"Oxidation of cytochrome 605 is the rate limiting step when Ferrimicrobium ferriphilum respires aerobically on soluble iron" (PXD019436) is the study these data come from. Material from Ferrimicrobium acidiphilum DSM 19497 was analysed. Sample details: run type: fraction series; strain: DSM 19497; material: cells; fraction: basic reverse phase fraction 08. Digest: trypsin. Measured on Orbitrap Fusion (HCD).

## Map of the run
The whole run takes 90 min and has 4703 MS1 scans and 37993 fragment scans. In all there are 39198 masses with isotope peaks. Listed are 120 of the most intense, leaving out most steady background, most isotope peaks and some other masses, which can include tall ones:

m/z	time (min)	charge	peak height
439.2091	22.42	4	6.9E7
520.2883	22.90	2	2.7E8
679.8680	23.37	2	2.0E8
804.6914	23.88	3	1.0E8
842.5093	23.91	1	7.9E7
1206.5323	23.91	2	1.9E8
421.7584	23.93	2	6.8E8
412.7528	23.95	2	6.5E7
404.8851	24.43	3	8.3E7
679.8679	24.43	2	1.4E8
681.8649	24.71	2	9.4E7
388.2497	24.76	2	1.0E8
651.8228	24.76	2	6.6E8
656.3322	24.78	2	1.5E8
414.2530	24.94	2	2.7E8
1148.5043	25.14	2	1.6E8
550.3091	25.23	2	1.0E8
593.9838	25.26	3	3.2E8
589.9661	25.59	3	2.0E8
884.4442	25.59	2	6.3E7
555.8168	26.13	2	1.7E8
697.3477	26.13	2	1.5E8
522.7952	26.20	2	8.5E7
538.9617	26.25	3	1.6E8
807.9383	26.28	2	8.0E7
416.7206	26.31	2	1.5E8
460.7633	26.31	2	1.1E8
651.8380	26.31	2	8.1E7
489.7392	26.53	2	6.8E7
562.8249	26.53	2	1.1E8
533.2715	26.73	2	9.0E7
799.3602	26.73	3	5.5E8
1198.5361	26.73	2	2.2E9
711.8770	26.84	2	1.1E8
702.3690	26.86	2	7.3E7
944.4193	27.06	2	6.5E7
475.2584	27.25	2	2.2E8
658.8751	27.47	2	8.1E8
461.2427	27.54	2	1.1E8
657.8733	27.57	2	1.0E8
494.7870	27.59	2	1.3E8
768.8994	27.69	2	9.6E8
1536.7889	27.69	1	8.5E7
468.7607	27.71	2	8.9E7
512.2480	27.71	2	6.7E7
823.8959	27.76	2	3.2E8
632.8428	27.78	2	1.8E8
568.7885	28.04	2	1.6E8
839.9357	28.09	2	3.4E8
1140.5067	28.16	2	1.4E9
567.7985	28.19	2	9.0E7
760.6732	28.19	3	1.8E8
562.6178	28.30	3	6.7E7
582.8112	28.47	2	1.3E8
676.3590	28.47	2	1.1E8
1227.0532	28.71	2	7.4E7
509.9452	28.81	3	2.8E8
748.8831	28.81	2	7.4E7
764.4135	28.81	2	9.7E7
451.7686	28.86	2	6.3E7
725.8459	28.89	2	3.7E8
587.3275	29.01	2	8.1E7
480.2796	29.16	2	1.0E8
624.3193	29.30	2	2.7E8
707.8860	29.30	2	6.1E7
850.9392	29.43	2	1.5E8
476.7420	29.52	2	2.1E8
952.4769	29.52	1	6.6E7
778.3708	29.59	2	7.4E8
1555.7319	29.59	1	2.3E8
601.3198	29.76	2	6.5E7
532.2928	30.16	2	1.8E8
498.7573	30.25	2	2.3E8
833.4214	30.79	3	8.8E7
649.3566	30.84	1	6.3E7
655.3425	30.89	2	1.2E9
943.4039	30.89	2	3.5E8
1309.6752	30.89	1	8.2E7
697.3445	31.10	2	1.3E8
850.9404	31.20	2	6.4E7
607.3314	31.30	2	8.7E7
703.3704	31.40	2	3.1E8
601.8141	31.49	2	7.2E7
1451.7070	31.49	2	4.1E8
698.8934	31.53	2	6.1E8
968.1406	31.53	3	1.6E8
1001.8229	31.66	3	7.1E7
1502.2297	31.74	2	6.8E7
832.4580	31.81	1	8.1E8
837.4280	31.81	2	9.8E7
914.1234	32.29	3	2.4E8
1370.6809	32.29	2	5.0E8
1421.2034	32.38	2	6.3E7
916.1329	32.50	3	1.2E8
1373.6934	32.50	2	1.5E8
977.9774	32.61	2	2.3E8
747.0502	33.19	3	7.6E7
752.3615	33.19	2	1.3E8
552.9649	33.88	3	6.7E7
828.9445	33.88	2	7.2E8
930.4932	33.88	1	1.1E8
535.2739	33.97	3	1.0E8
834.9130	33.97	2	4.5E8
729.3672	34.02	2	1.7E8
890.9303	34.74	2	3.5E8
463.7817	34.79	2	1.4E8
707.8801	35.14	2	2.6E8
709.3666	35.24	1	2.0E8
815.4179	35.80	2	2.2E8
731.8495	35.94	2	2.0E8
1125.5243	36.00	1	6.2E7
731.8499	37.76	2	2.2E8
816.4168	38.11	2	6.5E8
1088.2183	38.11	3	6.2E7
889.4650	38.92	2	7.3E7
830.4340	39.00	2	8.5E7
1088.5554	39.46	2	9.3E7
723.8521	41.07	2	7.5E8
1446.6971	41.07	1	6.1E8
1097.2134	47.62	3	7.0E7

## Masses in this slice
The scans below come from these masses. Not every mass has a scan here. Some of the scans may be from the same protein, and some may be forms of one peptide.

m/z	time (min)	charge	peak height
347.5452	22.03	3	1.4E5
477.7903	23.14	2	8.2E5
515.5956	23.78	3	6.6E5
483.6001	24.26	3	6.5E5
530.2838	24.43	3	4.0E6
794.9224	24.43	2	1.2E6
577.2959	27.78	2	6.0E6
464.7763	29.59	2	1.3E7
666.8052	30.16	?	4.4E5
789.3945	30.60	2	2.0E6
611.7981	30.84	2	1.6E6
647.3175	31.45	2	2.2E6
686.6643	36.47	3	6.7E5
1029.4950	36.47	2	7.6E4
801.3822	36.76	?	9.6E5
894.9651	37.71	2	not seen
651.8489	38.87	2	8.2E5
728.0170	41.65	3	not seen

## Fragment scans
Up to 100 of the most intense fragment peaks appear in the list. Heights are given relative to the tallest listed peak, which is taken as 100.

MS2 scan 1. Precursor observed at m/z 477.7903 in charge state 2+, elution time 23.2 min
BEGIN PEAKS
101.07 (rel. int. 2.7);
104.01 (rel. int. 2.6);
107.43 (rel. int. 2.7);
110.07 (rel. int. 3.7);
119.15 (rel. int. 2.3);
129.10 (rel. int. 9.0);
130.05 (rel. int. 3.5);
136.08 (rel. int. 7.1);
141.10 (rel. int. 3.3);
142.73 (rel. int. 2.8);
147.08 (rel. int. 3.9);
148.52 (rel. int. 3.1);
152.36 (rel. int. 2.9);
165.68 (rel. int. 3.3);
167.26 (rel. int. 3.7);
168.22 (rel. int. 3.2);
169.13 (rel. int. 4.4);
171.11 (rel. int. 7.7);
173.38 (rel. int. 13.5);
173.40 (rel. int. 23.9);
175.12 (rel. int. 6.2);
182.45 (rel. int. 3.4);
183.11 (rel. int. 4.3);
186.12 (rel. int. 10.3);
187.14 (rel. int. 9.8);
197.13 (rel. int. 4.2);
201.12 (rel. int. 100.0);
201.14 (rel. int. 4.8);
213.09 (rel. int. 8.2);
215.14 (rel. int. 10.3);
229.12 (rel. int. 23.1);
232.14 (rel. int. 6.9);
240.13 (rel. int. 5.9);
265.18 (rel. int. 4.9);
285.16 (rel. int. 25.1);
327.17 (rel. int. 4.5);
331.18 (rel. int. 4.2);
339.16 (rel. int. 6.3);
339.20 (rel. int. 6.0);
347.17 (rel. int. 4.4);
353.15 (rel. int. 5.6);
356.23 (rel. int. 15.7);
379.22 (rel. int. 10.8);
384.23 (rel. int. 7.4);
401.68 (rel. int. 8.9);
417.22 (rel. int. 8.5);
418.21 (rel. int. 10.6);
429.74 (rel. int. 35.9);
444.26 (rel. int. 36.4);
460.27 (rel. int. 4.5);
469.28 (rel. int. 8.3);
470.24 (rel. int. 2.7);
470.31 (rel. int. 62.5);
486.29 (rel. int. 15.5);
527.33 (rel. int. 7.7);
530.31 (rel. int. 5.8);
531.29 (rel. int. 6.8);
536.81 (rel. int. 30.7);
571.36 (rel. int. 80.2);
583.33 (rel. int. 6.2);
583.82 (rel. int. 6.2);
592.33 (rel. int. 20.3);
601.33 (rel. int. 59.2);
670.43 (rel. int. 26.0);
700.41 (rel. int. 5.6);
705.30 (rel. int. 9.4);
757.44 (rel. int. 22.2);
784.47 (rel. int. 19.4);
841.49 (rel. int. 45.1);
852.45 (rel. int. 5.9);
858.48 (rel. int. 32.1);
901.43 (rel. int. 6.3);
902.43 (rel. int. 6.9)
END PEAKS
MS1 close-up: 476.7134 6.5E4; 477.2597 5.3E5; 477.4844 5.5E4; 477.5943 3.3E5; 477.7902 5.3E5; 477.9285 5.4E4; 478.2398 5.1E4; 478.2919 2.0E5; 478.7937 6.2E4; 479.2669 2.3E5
Sequence: LGNVTPVVR - near certain, 99%
Protein: CAAX amino terminal protease self-immunity (FEAC_01480, A0A0D8FYB2)
Assigned peaks: 171.11 = b2 | 175.12 = y1 | 285.16 = b3 | 356.23 = y3-NH3 | 384.23 = b4 | 469.28 = prec-NH3²⁺ | 470.31 = y4 | 571.36 = y5 | 670.43 = y6 | 784.47 = y7 | 841.49 = y8
Apparently also in the isolation window: DLETITGQKPATR (3+), giving 229.12 = b2 | 444.26 = y4 | 700.41 = y6 | 757.44 = y7 | 858.48 = y8

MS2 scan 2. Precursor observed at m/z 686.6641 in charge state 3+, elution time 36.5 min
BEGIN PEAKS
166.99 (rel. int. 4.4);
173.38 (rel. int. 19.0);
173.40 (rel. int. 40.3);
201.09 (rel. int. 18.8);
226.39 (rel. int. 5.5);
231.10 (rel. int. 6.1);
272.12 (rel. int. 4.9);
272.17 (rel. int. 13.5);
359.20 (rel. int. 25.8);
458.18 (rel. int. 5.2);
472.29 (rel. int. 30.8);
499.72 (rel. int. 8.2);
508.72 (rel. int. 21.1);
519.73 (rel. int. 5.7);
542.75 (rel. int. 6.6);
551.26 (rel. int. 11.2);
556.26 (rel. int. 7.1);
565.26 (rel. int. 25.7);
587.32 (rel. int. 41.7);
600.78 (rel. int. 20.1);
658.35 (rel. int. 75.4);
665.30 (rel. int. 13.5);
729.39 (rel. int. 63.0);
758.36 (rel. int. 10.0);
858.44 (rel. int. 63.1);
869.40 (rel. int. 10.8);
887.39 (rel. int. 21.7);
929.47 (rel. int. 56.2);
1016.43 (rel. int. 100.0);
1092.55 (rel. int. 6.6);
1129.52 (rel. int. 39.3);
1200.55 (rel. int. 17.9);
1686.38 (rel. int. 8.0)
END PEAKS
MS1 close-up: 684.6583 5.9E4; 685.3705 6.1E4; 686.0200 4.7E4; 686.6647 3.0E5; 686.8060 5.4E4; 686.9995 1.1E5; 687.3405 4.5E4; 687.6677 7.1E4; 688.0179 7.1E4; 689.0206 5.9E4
Sequence: GFDHTTVEEIAQ(+0.98)AADISPR - near certain, 99%
Protein: TetR family protein (FEAC_14420, A0A0D8FU48)
Assigned peaks: 201.09 = internal-AQ(+0.98) | 272.17 = y2 | 359.20 = y3 | 472.29 = y4 | 499.72 = b9-H2O²⁺ | 508.72 = b9²⁺ | 556.26 = b10-H2O²⁺ | 565.26 = b10²⁺ | 587.32 = y5 | 600.78 = b11²⁺ | 658.35 = y6 | 665.30 = b12²⁺ | 729.39 = y7 | 858.44 = y8 | 887.39 = b8 | 929.47 = y9 | 1016.43 = b9 | 1129.52 = b10 | 1200.55 = b11

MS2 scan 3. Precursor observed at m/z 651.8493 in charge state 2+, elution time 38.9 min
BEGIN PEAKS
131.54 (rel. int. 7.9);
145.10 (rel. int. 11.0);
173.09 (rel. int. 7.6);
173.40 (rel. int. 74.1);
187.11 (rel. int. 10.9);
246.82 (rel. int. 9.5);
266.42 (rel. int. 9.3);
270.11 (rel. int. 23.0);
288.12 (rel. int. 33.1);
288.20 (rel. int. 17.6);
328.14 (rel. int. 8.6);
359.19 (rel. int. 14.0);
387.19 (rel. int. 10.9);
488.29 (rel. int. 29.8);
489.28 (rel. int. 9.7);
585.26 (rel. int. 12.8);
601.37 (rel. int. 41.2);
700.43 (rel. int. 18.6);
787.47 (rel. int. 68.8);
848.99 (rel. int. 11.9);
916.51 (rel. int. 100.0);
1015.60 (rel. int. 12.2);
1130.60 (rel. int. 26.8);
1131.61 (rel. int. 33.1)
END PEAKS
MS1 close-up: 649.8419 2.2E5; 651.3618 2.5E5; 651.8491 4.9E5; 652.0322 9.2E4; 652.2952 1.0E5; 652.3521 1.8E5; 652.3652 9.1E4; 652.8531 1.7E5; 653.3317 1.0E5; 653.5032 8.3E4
Sequence: ATDVESVLAELR - near certain, 99%
Protein: DegV domain-containing protein (FEAC_18170, A0A0D8FT53)
Assigned peaks: 145.10 = a2 | 173.09 = b2 | 187.11 = internal-SV | 270.11 = b3-H2O | 288.12 = b3 | 288.20 = y2 | 359.19 = a4 | 387.19 = b4 | 488.29 = y4 | 585.26 = b6-H2O | 601.37 = y5 | 700.43 = y6 | 787.47 = y7 | 916.51 = y8 | 1130.60 = y10

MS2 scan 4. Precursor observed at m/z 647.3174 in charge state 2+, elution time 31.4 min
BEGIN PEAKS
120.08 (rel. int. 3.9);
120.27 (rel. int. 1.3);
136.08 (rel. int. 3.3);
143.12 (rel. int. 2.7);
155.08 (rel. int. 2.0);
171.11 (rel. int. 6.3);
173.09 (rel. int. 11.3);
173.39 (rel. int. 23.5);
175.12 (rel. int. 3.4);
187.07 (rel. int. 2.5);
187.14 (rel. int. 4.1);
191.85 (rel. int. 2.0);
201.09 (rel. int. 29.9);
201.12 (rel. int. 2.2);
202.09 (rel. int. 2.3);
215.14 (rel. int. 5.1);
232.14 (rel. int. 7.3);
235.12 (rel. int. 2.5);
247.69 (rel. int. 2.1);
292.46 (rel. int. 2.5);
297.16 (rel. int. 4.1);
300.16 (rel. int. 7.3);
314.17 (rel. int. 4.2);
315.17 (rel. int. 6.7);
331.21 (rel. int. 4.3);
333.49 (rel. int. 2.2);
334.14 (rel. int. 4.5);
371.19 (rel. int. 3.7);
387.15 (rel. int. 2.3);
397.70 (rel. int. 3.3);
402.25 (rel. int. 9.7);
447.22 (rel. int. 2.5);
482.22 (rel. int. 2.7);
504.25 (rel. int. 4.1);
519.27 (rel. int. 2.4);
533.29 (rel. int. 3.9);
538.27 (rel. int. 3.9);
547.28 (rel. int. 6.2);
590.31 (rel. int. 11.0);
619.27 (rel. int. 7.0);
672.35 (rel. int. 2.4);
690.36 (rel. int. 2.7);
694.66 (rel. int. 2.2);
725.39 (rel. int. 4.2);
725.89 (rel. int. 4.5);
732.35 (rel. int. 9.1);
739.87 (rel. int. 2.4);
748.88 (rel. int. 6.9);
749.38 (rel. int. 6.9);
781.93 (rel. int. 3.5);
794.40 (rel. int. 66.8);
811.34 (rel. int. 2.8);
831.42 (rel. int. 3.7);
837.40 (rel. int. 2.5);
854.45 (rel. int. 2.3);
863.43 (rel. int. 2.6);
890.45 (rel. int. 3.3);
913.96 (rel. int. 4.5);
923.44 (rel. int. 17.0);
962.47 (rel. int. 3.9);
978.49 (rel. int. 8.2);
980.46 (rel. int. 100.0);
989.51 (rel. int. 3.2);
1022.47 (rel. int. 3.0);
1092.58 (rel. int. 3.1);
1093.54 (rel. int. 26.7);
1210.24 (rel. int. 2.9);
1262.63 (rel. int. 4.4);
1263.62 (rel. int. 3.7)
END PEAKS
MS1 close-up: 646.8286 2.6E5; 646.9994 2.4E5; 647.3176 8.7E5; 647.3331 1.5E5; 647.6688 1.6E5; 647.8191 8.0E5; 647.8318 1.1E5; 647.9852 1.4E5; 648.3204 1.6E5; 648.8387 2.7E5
Sequence: AEIGEFGGMAVGR - near certain, 99%
Protein: enoyl-CoA hydratase (echA82, A0A0D8FW71)
Assigned peaks: 120.08 = Imm-F | 143.12 = internal-IG-CO | 171.11 = internal-IG | 173.09 = a2 | 175.12 = y1 | 187.07 = internal-GE | 201.09 = b2 | 232.14 = y2 | 300.16 = internal-EIG | 314.17 = b3 | 331.21 = y3 | 334.14 = internal-GEF | 371.19 = b4 | 397.70 = y8²⁺ | 402.25 = y4 | 447.22 = internal-IGEF | 482.22 = b5-H2O | 533.29 = y5 | 538.27 = y11-H2O²⁺ | 547.28 = y11²⁺ | 590.31 = y6 | 794.40 = y8 | 923.44 = y9 | 980.46 = y10 | 1093.54 = y11

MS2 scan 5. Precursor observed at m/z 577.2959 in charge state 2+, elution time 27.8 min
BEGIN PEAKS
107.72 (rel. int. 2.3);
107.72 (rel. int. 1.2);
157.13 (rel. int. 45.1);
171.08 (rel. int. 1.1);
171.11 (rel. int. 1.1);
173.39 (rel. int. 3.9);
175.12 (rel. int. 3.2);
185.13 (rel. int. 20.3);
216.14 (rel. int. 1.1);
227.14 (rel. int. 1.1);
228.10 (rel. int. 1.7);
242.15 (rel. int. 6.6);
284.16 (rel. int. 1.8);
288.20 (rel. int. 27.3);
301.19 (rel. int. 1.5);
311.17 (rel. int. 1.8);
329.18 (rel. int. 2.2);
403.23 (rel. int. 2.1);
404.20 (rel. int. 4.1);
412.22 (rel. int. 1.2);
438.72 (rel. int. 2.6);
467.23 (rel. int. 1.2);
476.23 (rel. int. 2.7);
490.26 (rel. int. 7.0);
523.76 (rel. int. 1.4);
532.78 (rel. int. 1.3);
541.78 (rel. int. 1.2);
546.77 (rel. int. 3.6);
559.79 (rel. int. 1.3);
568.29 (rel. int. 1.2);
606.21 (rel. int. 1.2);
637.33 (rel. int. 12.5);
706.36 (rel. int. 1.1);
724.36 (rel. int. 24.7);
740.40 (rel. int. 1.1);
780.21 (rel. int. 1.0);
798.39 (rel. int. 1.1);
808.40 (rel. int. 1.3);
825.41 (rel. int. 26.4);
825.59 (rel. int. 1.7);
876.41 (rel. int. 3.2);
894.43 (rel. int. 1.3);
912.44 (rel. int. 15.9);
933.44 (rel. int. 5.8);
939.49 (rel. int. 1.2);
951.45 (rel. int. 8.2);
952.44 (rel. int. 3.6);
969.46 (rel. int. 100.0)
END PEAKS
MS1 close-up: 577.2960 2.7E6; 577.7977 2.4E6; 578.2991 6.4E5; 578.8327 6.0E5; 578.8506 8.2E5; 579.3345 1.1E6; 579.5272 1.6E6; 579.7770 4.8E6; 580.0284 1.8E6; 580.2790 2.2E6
Sequence: ALGSTSFSDIR - near certain, 99%
Protein: N-glycosyltransferase (FEAC_09540, A0A0D8FY92)
Assigned peaks: 157.13 = a2 | 171.11 = internal-LG | 175.12 = y1 | 185.13 = b2 | 242.15 = b3 | 288.20 = y2 | 301.19 = a4 | 311.17 = b4-H2O | 329.18 = b4 | 403.23 = y3 | 404.20 = y7-H2O²⁺ | 412.22 = b5-H2O | 476.23 = y9-H2O²⁺ | 490.26 = y4 | 532.78 = y10-H2O²⁺ | 541.78 = y10²⁺ | 568.29 = prec-H2O²⁺ | 637.33 = y5 | 724.36 = y6 | 825.41 = y7 | 894.43 = y8-H2O | 912.44 = y8 | 951.45 = y9-H2O | 952.44 = y9-NH3 | 969.46 = y9

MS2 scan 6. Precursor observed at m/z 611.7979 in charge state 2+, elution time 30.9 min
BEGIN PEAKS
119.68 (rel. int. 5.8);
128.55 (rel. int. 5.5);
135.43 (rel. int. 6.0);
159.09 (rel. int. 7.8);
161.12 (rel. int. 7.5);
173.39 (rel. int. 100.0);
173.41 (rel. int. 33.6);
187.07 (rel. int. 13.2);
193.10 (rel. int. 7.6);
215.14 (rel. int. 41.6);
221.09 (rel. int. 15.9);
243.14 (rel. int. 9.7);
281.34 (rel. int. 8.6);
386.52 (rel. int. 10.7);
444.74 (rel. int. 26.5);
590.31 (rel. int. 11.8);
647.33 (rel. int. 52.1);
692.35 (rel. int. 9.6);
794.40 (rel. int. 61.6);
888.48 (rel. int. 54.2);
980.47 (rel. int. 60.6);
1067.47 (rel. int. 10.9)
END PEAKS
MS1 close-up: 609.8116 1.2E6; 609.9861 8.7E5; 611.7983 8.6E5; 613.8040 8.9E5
Against scan 4, the neutral mass is about 71.04 Da lighter. Recurring here: scan 4's y6, y8 and y10. Moved by the same mass: scan 4's b3 to 243.14 (b2 here).
Sequence: EIGEFGGMAVGR - very likely, 90%
Protein: enoyl-CoA hydratase (echA82, A0A0D8FW71)
Assigned peaks: 187.07 = internal-GE | 215.14 = a2 | 243.14 = b2 | 590.31 = y6 | 647.33 = y7 | 794.40 = y8 | 980.47 = y10

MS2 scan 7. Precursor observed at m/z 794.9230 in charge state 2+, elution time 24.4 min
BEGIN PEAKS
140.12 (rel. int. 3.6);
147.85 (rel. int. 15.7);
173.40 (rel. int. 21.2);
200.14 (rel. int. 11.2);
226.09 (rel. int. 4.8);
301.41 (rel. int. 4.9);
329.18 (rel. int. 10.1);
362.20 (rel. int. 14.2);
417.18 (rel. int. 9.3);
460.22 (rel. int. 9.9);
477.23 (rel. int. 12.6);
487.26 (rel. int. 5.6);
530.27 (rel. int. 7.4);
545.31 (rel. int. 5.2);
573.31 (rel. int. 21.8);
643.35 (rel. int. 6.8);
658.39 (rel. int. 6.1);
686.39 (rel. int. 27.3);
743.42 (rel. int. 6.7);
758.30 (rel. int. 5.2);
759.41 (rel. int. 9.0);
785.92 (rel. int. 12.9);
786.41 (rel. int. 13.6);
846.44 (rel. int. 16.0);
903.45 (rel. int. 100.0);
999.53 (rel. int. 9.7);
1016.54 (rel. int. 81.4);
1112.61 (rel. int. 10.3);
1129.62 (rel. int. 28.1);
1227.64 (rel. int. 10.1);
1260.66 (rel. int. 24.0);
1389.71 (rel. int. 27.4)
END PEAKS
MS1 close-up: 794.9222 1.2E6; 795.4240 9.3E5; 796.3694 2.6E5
Sequence: AKEMILGGQAIDSQK - near certain, 99%
Protein: enoyl-CoA hydratase (echA82, A0A0D8FW71)
Assigned peaks: 200.14 = b2 | 329.18 = b3 | 362.20 = y3 | 460.22 = b4 | 477.23 = y4 | 487.26 = internal-EMIL | 545.31 = a5 | 573.31 = b5 | 643.35 = y6-H2O | 686.39 = b6 | 743.42 = b7 | 759.41 = y14²⁺ | 785.92 = prec-H2O²⁺ | 786.41 = prec-NH3²⁺ | 846.44 = y8 | 903.45 = y9 | 999.53 = b10 | 1016.54 = y10 | 1112.61 = b11 | 1129.62 = y11 | 1227.64 = b12 | 1260.66 = y12 | 1389.71 = y13

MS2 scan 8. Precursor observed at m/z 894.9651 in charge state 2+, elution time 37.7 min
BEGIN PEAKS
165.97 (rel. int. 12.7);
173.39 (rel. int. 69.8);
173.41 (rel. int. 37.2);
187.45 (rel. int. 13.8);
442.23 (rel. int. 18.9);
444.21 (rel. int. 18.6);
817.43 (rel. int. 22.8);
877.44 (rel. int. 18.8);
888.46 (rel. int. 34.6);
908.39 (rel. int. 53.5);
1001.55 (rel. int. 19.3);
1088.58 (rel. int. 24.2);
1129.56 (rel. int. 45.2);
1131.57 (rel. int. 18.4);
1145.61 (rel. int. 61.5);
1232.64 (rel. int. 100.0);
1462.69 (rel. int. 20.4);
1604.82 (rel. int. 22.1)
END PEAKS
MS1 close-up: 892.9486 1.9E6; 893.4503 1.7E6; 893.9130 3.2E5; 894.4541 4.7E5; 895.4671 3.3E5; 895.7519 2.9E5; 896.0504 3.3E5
Sequence: AIDSGLSGSLAEGLELEK - very likely, 90%
Protein: enoyl-CoA hydratase (echA82, A0A0D8FW71)
Assigned peaks: 444.21 = b5 | 817.43 = y7 | 888.46 = y8 | 1001.55 = y9 | 1088.58 = y10 | 1145.61 = y11 | 1232.64 = y12

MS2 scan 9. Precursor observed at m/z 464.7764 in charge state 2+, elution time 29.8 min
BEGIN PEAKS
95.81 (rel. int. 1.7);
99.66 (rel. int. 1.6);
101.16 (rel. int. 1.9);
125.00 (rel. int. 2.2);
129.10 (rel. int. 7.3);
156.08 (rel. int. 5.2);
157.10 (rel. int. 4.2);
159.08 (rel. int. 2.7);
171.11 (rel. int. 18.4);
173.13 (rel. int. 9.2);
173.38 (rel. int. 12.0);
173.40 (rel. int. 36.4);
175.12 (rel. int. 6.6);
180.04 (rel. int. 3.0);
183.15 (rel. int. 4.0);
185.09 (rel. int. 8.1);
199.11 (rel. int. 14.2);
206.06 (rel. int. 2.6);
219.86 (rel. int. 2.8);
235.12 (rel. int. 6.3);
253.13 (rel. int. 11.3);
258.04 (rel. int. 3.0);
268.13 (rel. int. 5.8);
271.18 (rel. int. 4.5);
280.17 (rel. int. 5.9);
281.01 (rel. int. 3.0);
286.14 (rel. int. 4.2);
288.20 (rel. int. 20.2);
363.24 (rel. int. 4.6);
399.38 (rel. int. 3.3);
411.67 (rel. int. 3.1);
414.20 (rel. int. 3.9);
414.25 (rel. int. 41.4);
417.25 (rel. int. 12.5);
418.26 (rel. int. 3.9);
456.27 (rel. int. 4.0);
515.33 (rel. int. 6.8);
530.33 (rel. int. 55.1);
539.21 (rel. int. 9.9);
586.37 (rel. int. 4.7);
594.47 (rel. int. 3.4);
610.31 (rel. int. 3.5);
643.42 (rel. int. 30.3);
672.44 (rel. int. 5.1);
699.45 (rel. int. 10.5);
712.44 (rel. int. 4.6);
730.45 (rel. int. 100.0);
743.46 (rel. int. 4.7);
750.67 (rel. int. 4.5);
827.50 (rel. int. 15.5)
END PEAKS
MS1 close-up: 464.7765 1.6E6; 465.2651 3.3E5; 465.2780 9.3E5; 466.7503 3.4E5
Sequence: TPSIIELR - near certain, 99%
Protein: Benzoate 1,2-dioxygenase electron transfer component (benC, A0A0D8FU78)
Assigned peaks: 157.10 = internal-PS-CO | 171.11 = a2 | 175.12 = y1 | 185.09 = internal-PS | 199.11 = b2 | 268.13 = b3-H2O | 271.18 = y2-NH3 | 286.14 = b3 | 288.20 = y2 | 414.25 = y7²⁺ | 417.25 = y3 | 456.27 = prec-NH3²⁺ | 530.33 = y4 | 643.42 = y5 | 712.44 = y6-H2O | 730.45 = y6 | 827.50 = y7

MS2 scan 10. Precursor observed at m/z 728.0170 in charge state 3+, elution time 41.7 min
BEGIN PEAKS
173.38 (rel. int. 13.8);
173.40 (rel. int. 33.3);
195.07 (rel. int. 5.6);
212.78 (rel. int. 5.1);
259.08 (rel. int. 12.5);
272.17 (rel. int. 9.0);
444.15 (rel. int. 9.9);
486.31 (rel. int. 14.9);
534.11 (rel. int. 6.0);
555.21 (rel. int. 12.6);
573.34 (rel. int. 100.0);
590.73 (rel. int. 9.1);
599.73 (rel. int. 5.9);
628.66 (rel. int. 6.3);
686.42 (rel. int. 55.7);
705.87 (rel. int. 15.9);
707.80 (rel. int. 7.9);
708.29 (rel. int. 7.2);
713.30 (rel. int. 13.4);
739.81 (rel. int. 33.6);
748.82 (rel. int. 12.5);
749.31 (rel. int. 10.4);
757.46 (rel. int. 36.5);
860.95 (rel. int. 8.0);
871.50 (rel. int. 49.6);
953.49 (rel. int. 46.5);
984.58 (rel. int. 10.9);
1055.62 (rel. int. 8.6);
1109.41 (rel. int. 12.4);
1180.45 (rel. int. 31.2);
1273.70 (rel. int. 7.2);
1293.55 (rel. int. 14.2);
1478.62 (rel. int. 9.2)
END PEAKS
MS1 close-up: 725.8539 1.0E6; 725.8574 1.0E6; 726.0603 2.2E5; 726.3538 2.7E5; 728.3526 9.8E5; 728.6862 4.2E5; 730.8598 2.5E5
Sequence: EM(+15.99)GQYFHW(+31.99)ALNALSTLPR - very likely, 90%
Protein: enoyl-CoA hydratase (echA82, A0A0D8FW71)
Assigned peaks: 259.08 = b2-H2O | 272.17 = y2 | 444.15 = b4-H2O | 486.31 = y4 | 555.21 = b8-H2O²⁺ | 573.34 = y5 | 590.73 = b9-H2O²⁺ | 599.73 = b9²⁺ | 686.42 = y6 | 705.87 = y12²⁺ | 713.30 = b11²⁺ | 739.81 = b12-H2O²⁺ | 748.82 = b12²⁺ | 757.46 = y7 | 860.95 = y14²⁺ | 871.50 = y8 | 953.49 = y16²⁺ | 984.58 = y9 | 1055.62 = y10 | 1109.41 = b8-H2O | 1180.45 = b9-H2O | 1273.70 = y11 | 1293.55 = b10-H2O | 1478.62 = b12-H2O

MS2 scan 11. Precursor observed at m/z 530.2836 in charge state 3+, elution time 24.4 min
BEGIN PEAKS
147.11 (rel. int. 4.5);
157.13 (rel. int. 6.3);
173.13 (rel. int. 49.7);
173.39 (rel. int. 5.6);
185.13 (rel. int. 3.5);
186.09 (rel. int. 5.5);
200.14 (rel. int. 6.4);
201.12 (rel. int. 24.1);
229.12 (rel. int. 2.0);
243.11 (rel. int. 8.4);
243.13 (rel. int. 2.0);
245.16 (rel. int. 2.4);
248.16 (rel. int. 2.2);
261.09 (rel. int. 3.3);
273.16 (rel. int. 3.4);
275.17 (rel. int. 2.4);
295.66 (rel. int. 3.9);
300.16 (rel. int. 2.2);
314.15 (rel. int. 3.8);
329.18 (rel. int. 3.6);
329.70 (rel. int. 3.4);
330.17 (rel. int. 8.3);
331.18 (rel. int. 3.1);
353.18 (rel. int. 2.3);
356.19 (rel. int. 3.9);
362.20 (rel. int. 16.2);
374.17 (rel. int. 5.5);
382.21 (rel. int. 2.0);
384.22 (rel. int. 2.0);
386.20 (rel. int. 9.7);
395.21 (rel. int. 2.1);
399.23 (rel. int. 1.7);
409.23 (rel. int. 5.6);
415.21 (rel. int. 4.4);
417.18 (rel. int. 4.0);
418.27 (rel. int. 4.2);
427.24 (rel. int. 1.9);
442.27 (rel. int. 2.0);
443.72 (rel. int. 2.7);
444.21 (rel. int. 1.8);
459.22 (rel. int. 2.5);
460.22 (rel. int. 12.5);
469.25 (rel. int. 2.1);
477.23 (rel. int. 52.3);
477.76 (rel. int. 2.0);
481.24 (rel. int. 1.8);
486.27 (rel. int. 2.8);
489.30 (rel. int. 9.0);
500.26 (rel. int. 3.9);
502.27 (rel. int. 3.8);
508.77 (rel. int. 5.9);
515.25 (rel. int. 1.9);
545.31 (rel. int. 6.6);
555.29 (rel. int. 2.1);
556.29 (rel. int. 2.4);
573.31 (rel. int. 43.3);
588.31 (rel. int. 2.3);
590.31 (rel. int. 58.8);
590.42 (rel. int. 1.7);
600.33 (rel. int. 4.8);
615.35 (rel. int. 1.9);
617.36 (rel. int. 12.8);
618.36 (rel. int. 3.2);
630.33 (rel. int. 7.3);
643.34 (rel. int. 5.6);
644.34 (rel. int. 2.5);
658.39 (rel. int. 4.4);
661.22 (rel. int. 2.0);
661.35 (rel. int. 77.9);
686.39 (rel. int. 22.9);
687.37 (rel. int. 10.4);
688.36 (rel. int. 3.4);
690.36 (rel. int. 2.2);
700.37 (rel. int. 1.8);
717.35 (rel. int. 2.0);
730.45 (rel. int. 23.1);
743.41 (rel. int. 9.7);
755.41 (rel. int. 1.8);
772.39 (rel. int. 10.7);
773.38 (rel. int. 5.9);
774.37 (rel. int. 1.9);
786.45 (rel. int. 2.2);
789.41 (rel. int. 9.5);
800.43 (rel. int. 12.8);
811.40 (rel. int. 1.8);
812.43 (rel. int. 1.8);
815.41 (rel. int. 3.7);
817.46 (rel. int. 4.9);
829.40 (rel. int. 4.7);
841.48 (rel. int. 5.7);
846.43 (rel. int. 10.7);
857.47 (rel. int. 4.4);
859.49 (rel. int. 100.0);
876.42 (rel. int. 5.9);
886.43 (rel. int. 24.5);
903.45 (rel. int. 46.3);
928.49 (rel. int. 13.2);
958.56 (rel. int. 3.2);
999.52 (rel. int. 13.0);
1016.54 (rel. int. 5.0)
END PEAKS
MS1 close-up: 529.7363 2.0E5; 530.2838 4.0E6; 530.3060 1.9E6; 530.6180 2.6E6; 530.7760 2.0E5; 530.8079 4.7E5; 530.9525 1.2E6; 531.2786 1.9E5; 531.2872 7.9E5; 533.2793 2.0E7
Same neutral mass as scan 7, in a different charge state and at about the same time. Shared peaks include that scan's b6, b7, b10, y3, y4, y8, y9 and y10.
Sequence: AKEMILGGQAIDSQK - near certain, 99%
Protein: enoyl-CoA hydratase (echA82, A0A0D8FW71)
Assigned peaks: 147.11 = y1 | 157.13 = internal-AI-CO | 185.13 = internal-AI | 186.09 = internal-GQ | 200.14 = b2 | 229.12 = internal-ID | 243.11 = internal-GGQ | 261.09 = internal-EM | 275.17 = y2 | 295.66 = y5²⁺ | 300.16 = internal-AID | 314.15 = internal-GGQA | 329.18 = b3 | 331.18 = y6²⁺ | 356.19 = internal-LGGQ | 362.20 = y3 | 374.17 = internal-EMI | 386.20 = y7-H2O²⁺ | 395.21 = y7²⁺ | 415.21 = y8-NH3²⁺ | 443.72 = y9-NH3²⁺ | 459.22 = y4-H2O | 460.22 = b4 | 477.23 = y4 | 500.26 = b10²⁺ | 502.27 = internal-KEMI | 508.77 = y10²⁺ | 545.31 = a5 | 555.29 = b5-H2O | 573.31 = b5 | 590.31 = y5 | 643.34 = y6-H2O | 658.39 = a6 | 661.35 = y6 | 686.39 = b6 | 743.41 = b7 | 772.39 = y7-NH3 | 789.41 = y7 | 800.43 = b8 | 829.40 = y8-NH3 | 846.43 = y8 | 886.43 = y9-NH3 | 903.45 = y9 | 928.49 = b9 | 999.52 = b10 | 1016.54 = y10
Apparently also in the isolation window: TVEIQAGLTK (2+), giving 201.12 = b2 | 330.17 = b3 | 418.27 = y4 | 489.30 = y5 | 617.36 = y6 | 730.45 = y7 | 859.49 = y8 | 958.56 = y9

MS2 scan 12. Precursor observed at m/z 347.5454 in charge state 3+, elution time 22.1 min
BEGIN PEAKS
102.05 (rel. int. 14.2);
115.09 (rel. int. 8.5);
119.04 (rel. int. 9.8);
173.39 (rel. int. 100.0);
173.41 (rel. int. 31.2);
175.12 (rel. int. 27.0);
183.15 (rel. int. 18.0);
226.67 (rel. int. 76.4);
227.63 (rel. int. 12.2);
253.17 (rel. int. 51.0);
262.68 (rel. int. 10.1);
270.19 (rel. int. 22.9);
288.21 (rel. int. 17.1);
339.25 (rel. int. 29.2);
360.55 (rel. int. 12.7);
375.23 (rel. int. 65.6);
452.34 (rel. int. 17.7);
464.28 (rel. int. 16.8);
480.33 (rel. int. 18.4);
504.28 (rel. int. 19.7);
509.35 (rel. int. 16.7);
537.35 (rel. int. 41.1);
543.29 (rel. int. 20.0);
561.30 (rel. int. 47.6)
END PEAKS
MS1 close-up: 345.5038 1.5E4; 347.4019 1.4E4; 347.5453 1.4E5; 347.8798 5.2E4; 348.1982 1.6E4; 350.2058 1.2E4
Sequence: LRPIGESLR - near certain, 99%
Protein: Benzoate 1,2-dioxygenase electron transfer component (benC, A0A0D8FU78)
Assigned peaks: 102.05 = Imm-E | 175.12 = y1 | 253.17 = b2-NH3 | 270.19 = b2 | 288.21 = y2 | 339.25 = a3 | 375.23 = y3 | 452.34 = a4 | 464.28 = y8²⁺ | 480.33 = b4 | 504.28 = y4 | 509.35 = a5 | 537.35 = b5 | 543.29 = y5-H2O | 561.30 = y5

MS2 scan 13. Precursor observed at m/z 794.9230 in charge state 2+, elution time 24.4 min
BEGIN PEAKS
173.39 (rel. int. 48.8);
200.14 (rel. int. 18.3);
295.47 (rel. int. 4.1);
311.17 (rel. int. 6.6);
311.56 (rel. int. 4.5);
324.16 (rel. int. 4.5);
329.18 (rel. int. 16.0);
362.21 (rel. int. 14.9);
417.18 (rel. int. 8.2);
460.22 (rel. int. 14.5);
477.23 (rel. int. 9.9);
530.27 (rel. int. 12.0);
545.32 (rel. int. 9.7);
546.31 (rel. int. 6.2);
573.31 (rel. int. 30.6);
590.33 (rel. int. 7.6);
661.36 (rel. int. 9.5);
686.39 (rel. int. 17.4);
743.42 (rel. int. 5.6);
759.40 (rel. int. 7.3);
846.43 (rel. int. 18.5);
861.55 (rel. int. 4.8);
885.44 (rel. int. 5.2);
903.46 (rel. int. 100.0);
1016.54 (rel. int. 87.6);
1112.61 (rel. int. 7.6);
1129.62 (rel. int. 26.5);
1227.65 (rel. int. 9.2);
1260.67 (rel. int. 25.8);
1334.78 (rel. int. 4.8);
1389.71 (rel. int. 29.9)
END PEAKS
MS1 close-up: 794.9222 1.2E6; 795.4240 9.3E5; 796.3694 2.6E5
Same precursor as scan 7 and at about the same time. Recurring here: that scan's y4, y8, y9, y10, y11, y12, y13 and y14²⁺.
Sequence: AKEMILGGQAIDSQK - near certain, 99%
Protein: enoyl-CoA hydratase (echA82, A0A0D8FW71)
Assigned peaks: 200.14 = b2 | 311.17 = b3-H2O | 329.18 = b3 | 362.21 = y3 | 460.22 = b4 | 477.23 = y4 | 573.31 = b5 | 590.33 = y5 | 661.36 = y6 | 686.39 = b6 | 743.42 = b7 | 759.40 = y14²⁺ | 846.43 = y8 | 885.44 = y9-H2O | 903.46 = y9 | 1016.54 = y10 | 1112.61 = b11 | 1129.62 = y11 | 1227.65 = b12 | 1260.67 = y12 | 1389.71 = y13

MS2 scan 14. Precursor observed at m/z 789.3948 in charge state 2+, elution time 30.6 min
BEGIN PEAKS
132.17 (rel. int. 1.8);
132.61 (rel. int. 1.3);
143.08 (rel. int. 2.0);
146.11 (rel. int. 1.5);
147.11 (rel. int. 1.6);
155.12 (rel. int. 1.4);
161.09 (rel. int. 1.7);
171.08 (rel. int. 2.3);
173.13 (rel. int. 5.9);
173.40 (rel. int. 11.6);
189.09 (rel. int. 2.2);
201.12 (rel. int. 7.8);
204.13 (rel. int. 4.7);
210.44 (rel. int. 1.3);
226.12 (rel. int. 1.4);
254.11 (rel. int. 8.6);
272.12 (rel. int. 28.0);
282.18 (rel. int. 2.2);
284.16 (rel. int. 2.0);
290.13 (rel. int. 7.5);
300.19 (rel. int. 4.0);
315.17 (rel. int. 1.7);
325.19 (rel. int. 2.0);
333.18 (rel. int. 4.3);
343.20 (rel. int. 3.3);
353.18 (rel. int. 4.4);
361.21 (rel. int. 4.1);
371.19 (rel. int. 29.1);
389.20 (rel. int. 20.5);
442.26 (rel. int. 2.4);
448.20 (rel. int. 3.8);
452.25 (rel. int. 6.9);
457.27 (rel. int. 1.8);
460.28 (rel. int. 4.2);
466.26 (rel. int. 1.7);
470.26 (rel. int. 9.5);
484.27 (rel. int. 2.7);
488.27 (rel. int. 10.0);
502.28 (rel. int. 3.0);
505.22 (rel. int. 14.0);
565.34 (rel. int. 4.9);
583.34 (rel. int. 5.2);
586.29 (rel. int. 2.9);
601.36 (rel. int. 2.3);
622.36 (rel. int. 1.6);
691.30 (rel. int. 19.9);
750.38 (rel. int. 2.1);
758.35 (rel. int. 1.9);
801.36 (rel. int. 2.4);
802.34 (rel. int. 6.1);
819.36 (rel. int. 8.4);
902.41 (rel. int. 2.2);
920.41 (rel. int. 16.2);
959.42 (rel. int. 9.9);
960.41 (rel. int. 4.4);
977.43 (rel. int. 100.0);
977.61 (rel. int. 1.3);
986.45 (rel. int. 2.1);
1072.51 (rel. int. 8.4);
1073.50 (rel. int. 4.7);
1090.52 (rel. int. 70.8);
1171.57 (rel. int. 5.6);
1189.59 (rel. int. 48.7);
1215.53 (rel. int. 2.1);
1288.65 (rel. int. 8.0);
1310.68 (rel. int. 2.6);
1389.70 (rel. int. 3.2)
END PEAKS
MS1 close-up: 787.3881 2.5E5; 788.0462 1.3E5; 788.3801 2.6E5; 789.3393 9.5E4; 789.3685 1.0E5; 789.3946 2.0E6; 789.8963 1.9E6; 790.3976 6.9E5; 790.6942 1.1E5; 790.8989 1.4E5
Sequence: STTVVLGTQWGDEGK - near certain, 99%
Protein: Adenylosuccinate synthetase (purA, A0A0D8FY96)
Assigned peaks: 147.11 = y1 | 161.09 = a2 | 171.08 = b2-H2O | 173.13 = internal-TV-CO | 189.09 = b2 | 201.12 = internal-TV | 204.13 = y2 | 272.12 = b3-H2O | 282.18 = internal-TVV-H2O | 290.13 = b3 | 300.19 = internal-TVV | 315.17 = y3-H2O | 333.18 = y3 | 361.21 = a4 | 371.19 = b4-H2O | 389.20 = b4 | 448.20 = y4 | 460.28 = a5 | 470.26 = b5-H2O | 488.27 = b5 | 505.22 = y5 | 583.34 = b6-H2O | 586.29 = y11-H2O²⁺ | 601.36 = b6 | 691.30 = y6 | 801.36 = y7-H2O | 802.34 = y7-NH3 | 819.36 = y7 | 920.41 = y8 | 959.42 = y9-H2O | 960.41 = y9-NH3 | 977.43 = y9 | 1072.51 = y10-H2O | 1073.50 = y10-NH3 | 1090.52 = y10 | 1171.57 = y11-H2O | 1189.59 = y11 | 1288.65 = y12 | 1389.70 = y13

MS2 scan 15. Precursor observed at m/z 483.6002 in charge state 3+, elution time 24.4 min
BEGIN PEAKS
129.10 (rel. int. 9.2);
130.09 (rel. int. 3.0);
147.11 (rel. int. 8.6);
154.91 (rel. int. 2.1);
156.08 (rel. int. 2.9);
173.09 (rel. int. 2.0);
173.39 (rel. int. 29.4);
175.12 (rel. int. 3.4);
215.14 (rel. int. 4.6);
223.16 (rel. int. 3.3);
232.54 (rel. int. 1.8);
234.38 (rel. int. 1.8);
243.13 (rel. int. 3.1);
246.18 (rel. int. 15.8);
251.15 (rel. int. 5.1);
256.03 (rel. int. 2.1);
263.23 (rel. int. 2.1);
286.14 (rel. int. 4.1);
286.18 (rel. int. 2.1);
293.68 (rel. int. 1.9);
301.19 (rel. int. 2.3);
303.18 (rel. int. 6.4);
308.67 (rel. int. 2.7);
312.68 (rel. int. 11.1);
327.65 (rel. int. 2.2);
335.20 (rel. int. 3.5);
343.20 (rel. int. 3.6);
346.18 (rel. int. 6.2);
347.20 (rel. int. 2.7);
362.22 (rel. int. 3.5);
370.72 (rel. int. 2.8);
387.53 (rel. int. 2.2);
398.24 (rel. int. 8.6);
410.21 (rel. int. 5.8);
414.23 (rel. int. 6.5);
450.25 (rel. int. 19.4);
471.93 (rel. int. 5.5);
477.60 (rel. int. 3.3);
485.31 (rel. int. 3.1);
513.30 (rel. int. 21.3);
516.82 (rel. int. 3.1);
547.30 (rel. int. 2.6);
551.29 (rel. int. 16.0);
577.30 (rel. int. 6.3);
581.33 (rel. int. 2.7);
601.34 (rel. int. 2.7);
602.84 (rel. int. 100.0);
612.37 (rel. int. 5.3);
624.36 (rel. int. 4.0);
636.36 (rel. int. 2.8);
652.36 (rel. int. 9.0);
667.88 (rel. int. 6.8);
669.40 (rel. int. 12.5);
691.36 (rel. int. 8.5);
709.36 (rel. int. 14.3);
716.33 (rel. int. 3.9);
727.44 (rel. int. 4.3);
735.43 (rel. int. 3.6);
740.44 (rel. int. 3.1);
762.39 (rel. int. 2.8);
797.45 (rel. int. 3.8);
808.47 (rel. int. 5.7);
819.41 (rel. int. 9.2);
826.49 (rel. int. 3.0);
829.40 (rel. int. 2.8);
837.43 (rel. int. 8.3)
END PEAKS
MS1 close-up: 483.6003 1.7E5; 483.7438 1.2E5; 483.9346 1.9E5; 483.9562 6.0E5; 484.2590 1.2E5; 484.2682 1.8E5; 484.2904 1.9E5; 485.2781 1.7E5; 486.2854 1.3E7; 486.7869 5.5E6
Sequence: KDAVVVGAGTTFAGR - near certain, 99%
Protein: Bifunctional protein FolD (folD, A0A0D8FVW3)
Assigned peaks: 175.12 = y1 | 303.18 = y3 | 335.20 = b7²⁺ | 346.18 = y7-H2O²⁺ | 370.72 = b8²⁺ | 410.21 = y9-H2O²⁺ | 414.23 = b4 | 450.25 = y4 | 477.60 = prec-H2O³⁺ | 485.31 = a5 | 513.30 = b5 | 551.29 = y5 | 612.37 = b6 | 652.36 = b7-NH3 | 669.40 = b7 | 691.36 = y7-H2O | 709.36 = y7 | 740.44 = b8 | 762.39 = y8-H2O | 797.45 = b9 | 819.41 = y9-H2O | 837.43 = y9

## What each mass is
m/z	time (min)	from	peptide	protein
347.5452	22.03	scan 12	LRPIGESLR	benC
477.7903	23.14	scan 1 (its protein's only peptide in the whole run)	LGNVTPVVR	CAAX amino terminal protease self-immunity (A0A0D8FYB2) (rests on one peptide)
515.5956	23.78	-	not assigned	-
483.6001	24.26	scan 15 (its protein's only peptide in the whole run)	KDAVVVGAGTTFAGR	folD (rests on one peptide)
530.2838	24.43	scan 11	AKEMILGGQAIDSQK	echA82
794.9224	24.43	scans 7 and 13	AKEMILGGQAIDSQK	echA82
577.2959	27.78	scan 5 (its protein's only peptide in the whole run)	ALGSTSFSDIR	N-glycosyltransferase (A0A0D8FY92) (rests on one peptide)
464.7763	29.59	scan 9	TPSIIELR	benC
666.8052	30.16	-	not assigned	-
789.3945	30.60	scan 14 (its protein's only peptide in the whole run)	STTVVLGTQWGDEGK	purA (rests on one peptide)
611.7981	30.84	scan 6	EIGEFGGMAVGR	echA82
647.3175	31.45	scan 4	AEIGEFGGMAVGR	echA82
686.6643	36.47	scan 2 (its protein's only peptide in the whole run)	GFDHTTVEEIAQ(+0.98)AADISPR	TetR family protein (A0A0D8FU48) (rests on one peptide)
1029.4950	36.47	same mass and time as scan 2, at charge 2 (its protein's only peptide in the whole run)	GFDHTTVEEIAQ(+0.98)AADISPR	TetR family protein (A0A0D8FU48) (rests on one peptide)
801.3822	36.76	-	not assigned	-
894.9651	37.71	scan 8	AIDSGLSGSLAEGLELEK	echA82
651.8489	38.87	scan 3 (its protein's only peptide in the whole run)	ATDVESVLAELR	DegV domain-containing protein (A0A0D8FT53) (rests on one peptide)
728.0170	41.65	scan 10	EM(+15.99)GQYFHW(+31.99)ALNALSTLPR	echA82

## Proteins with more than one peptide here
- Scans 4, 6, 7, 8, 10, 11 and 13: 5 peptides of enoyl-CoA hydratase (echA82, A0A0D8FW71). These scans cover residues 63-93, 153-167 and 208-225 of its 257 residues.
- Scans 9 and 12: 2 peptides of Benzoate 1,2-dioxygenase electron transfer component (benC, A0A0D8FU78). These scans cover residues 116-132 of its 349 residues.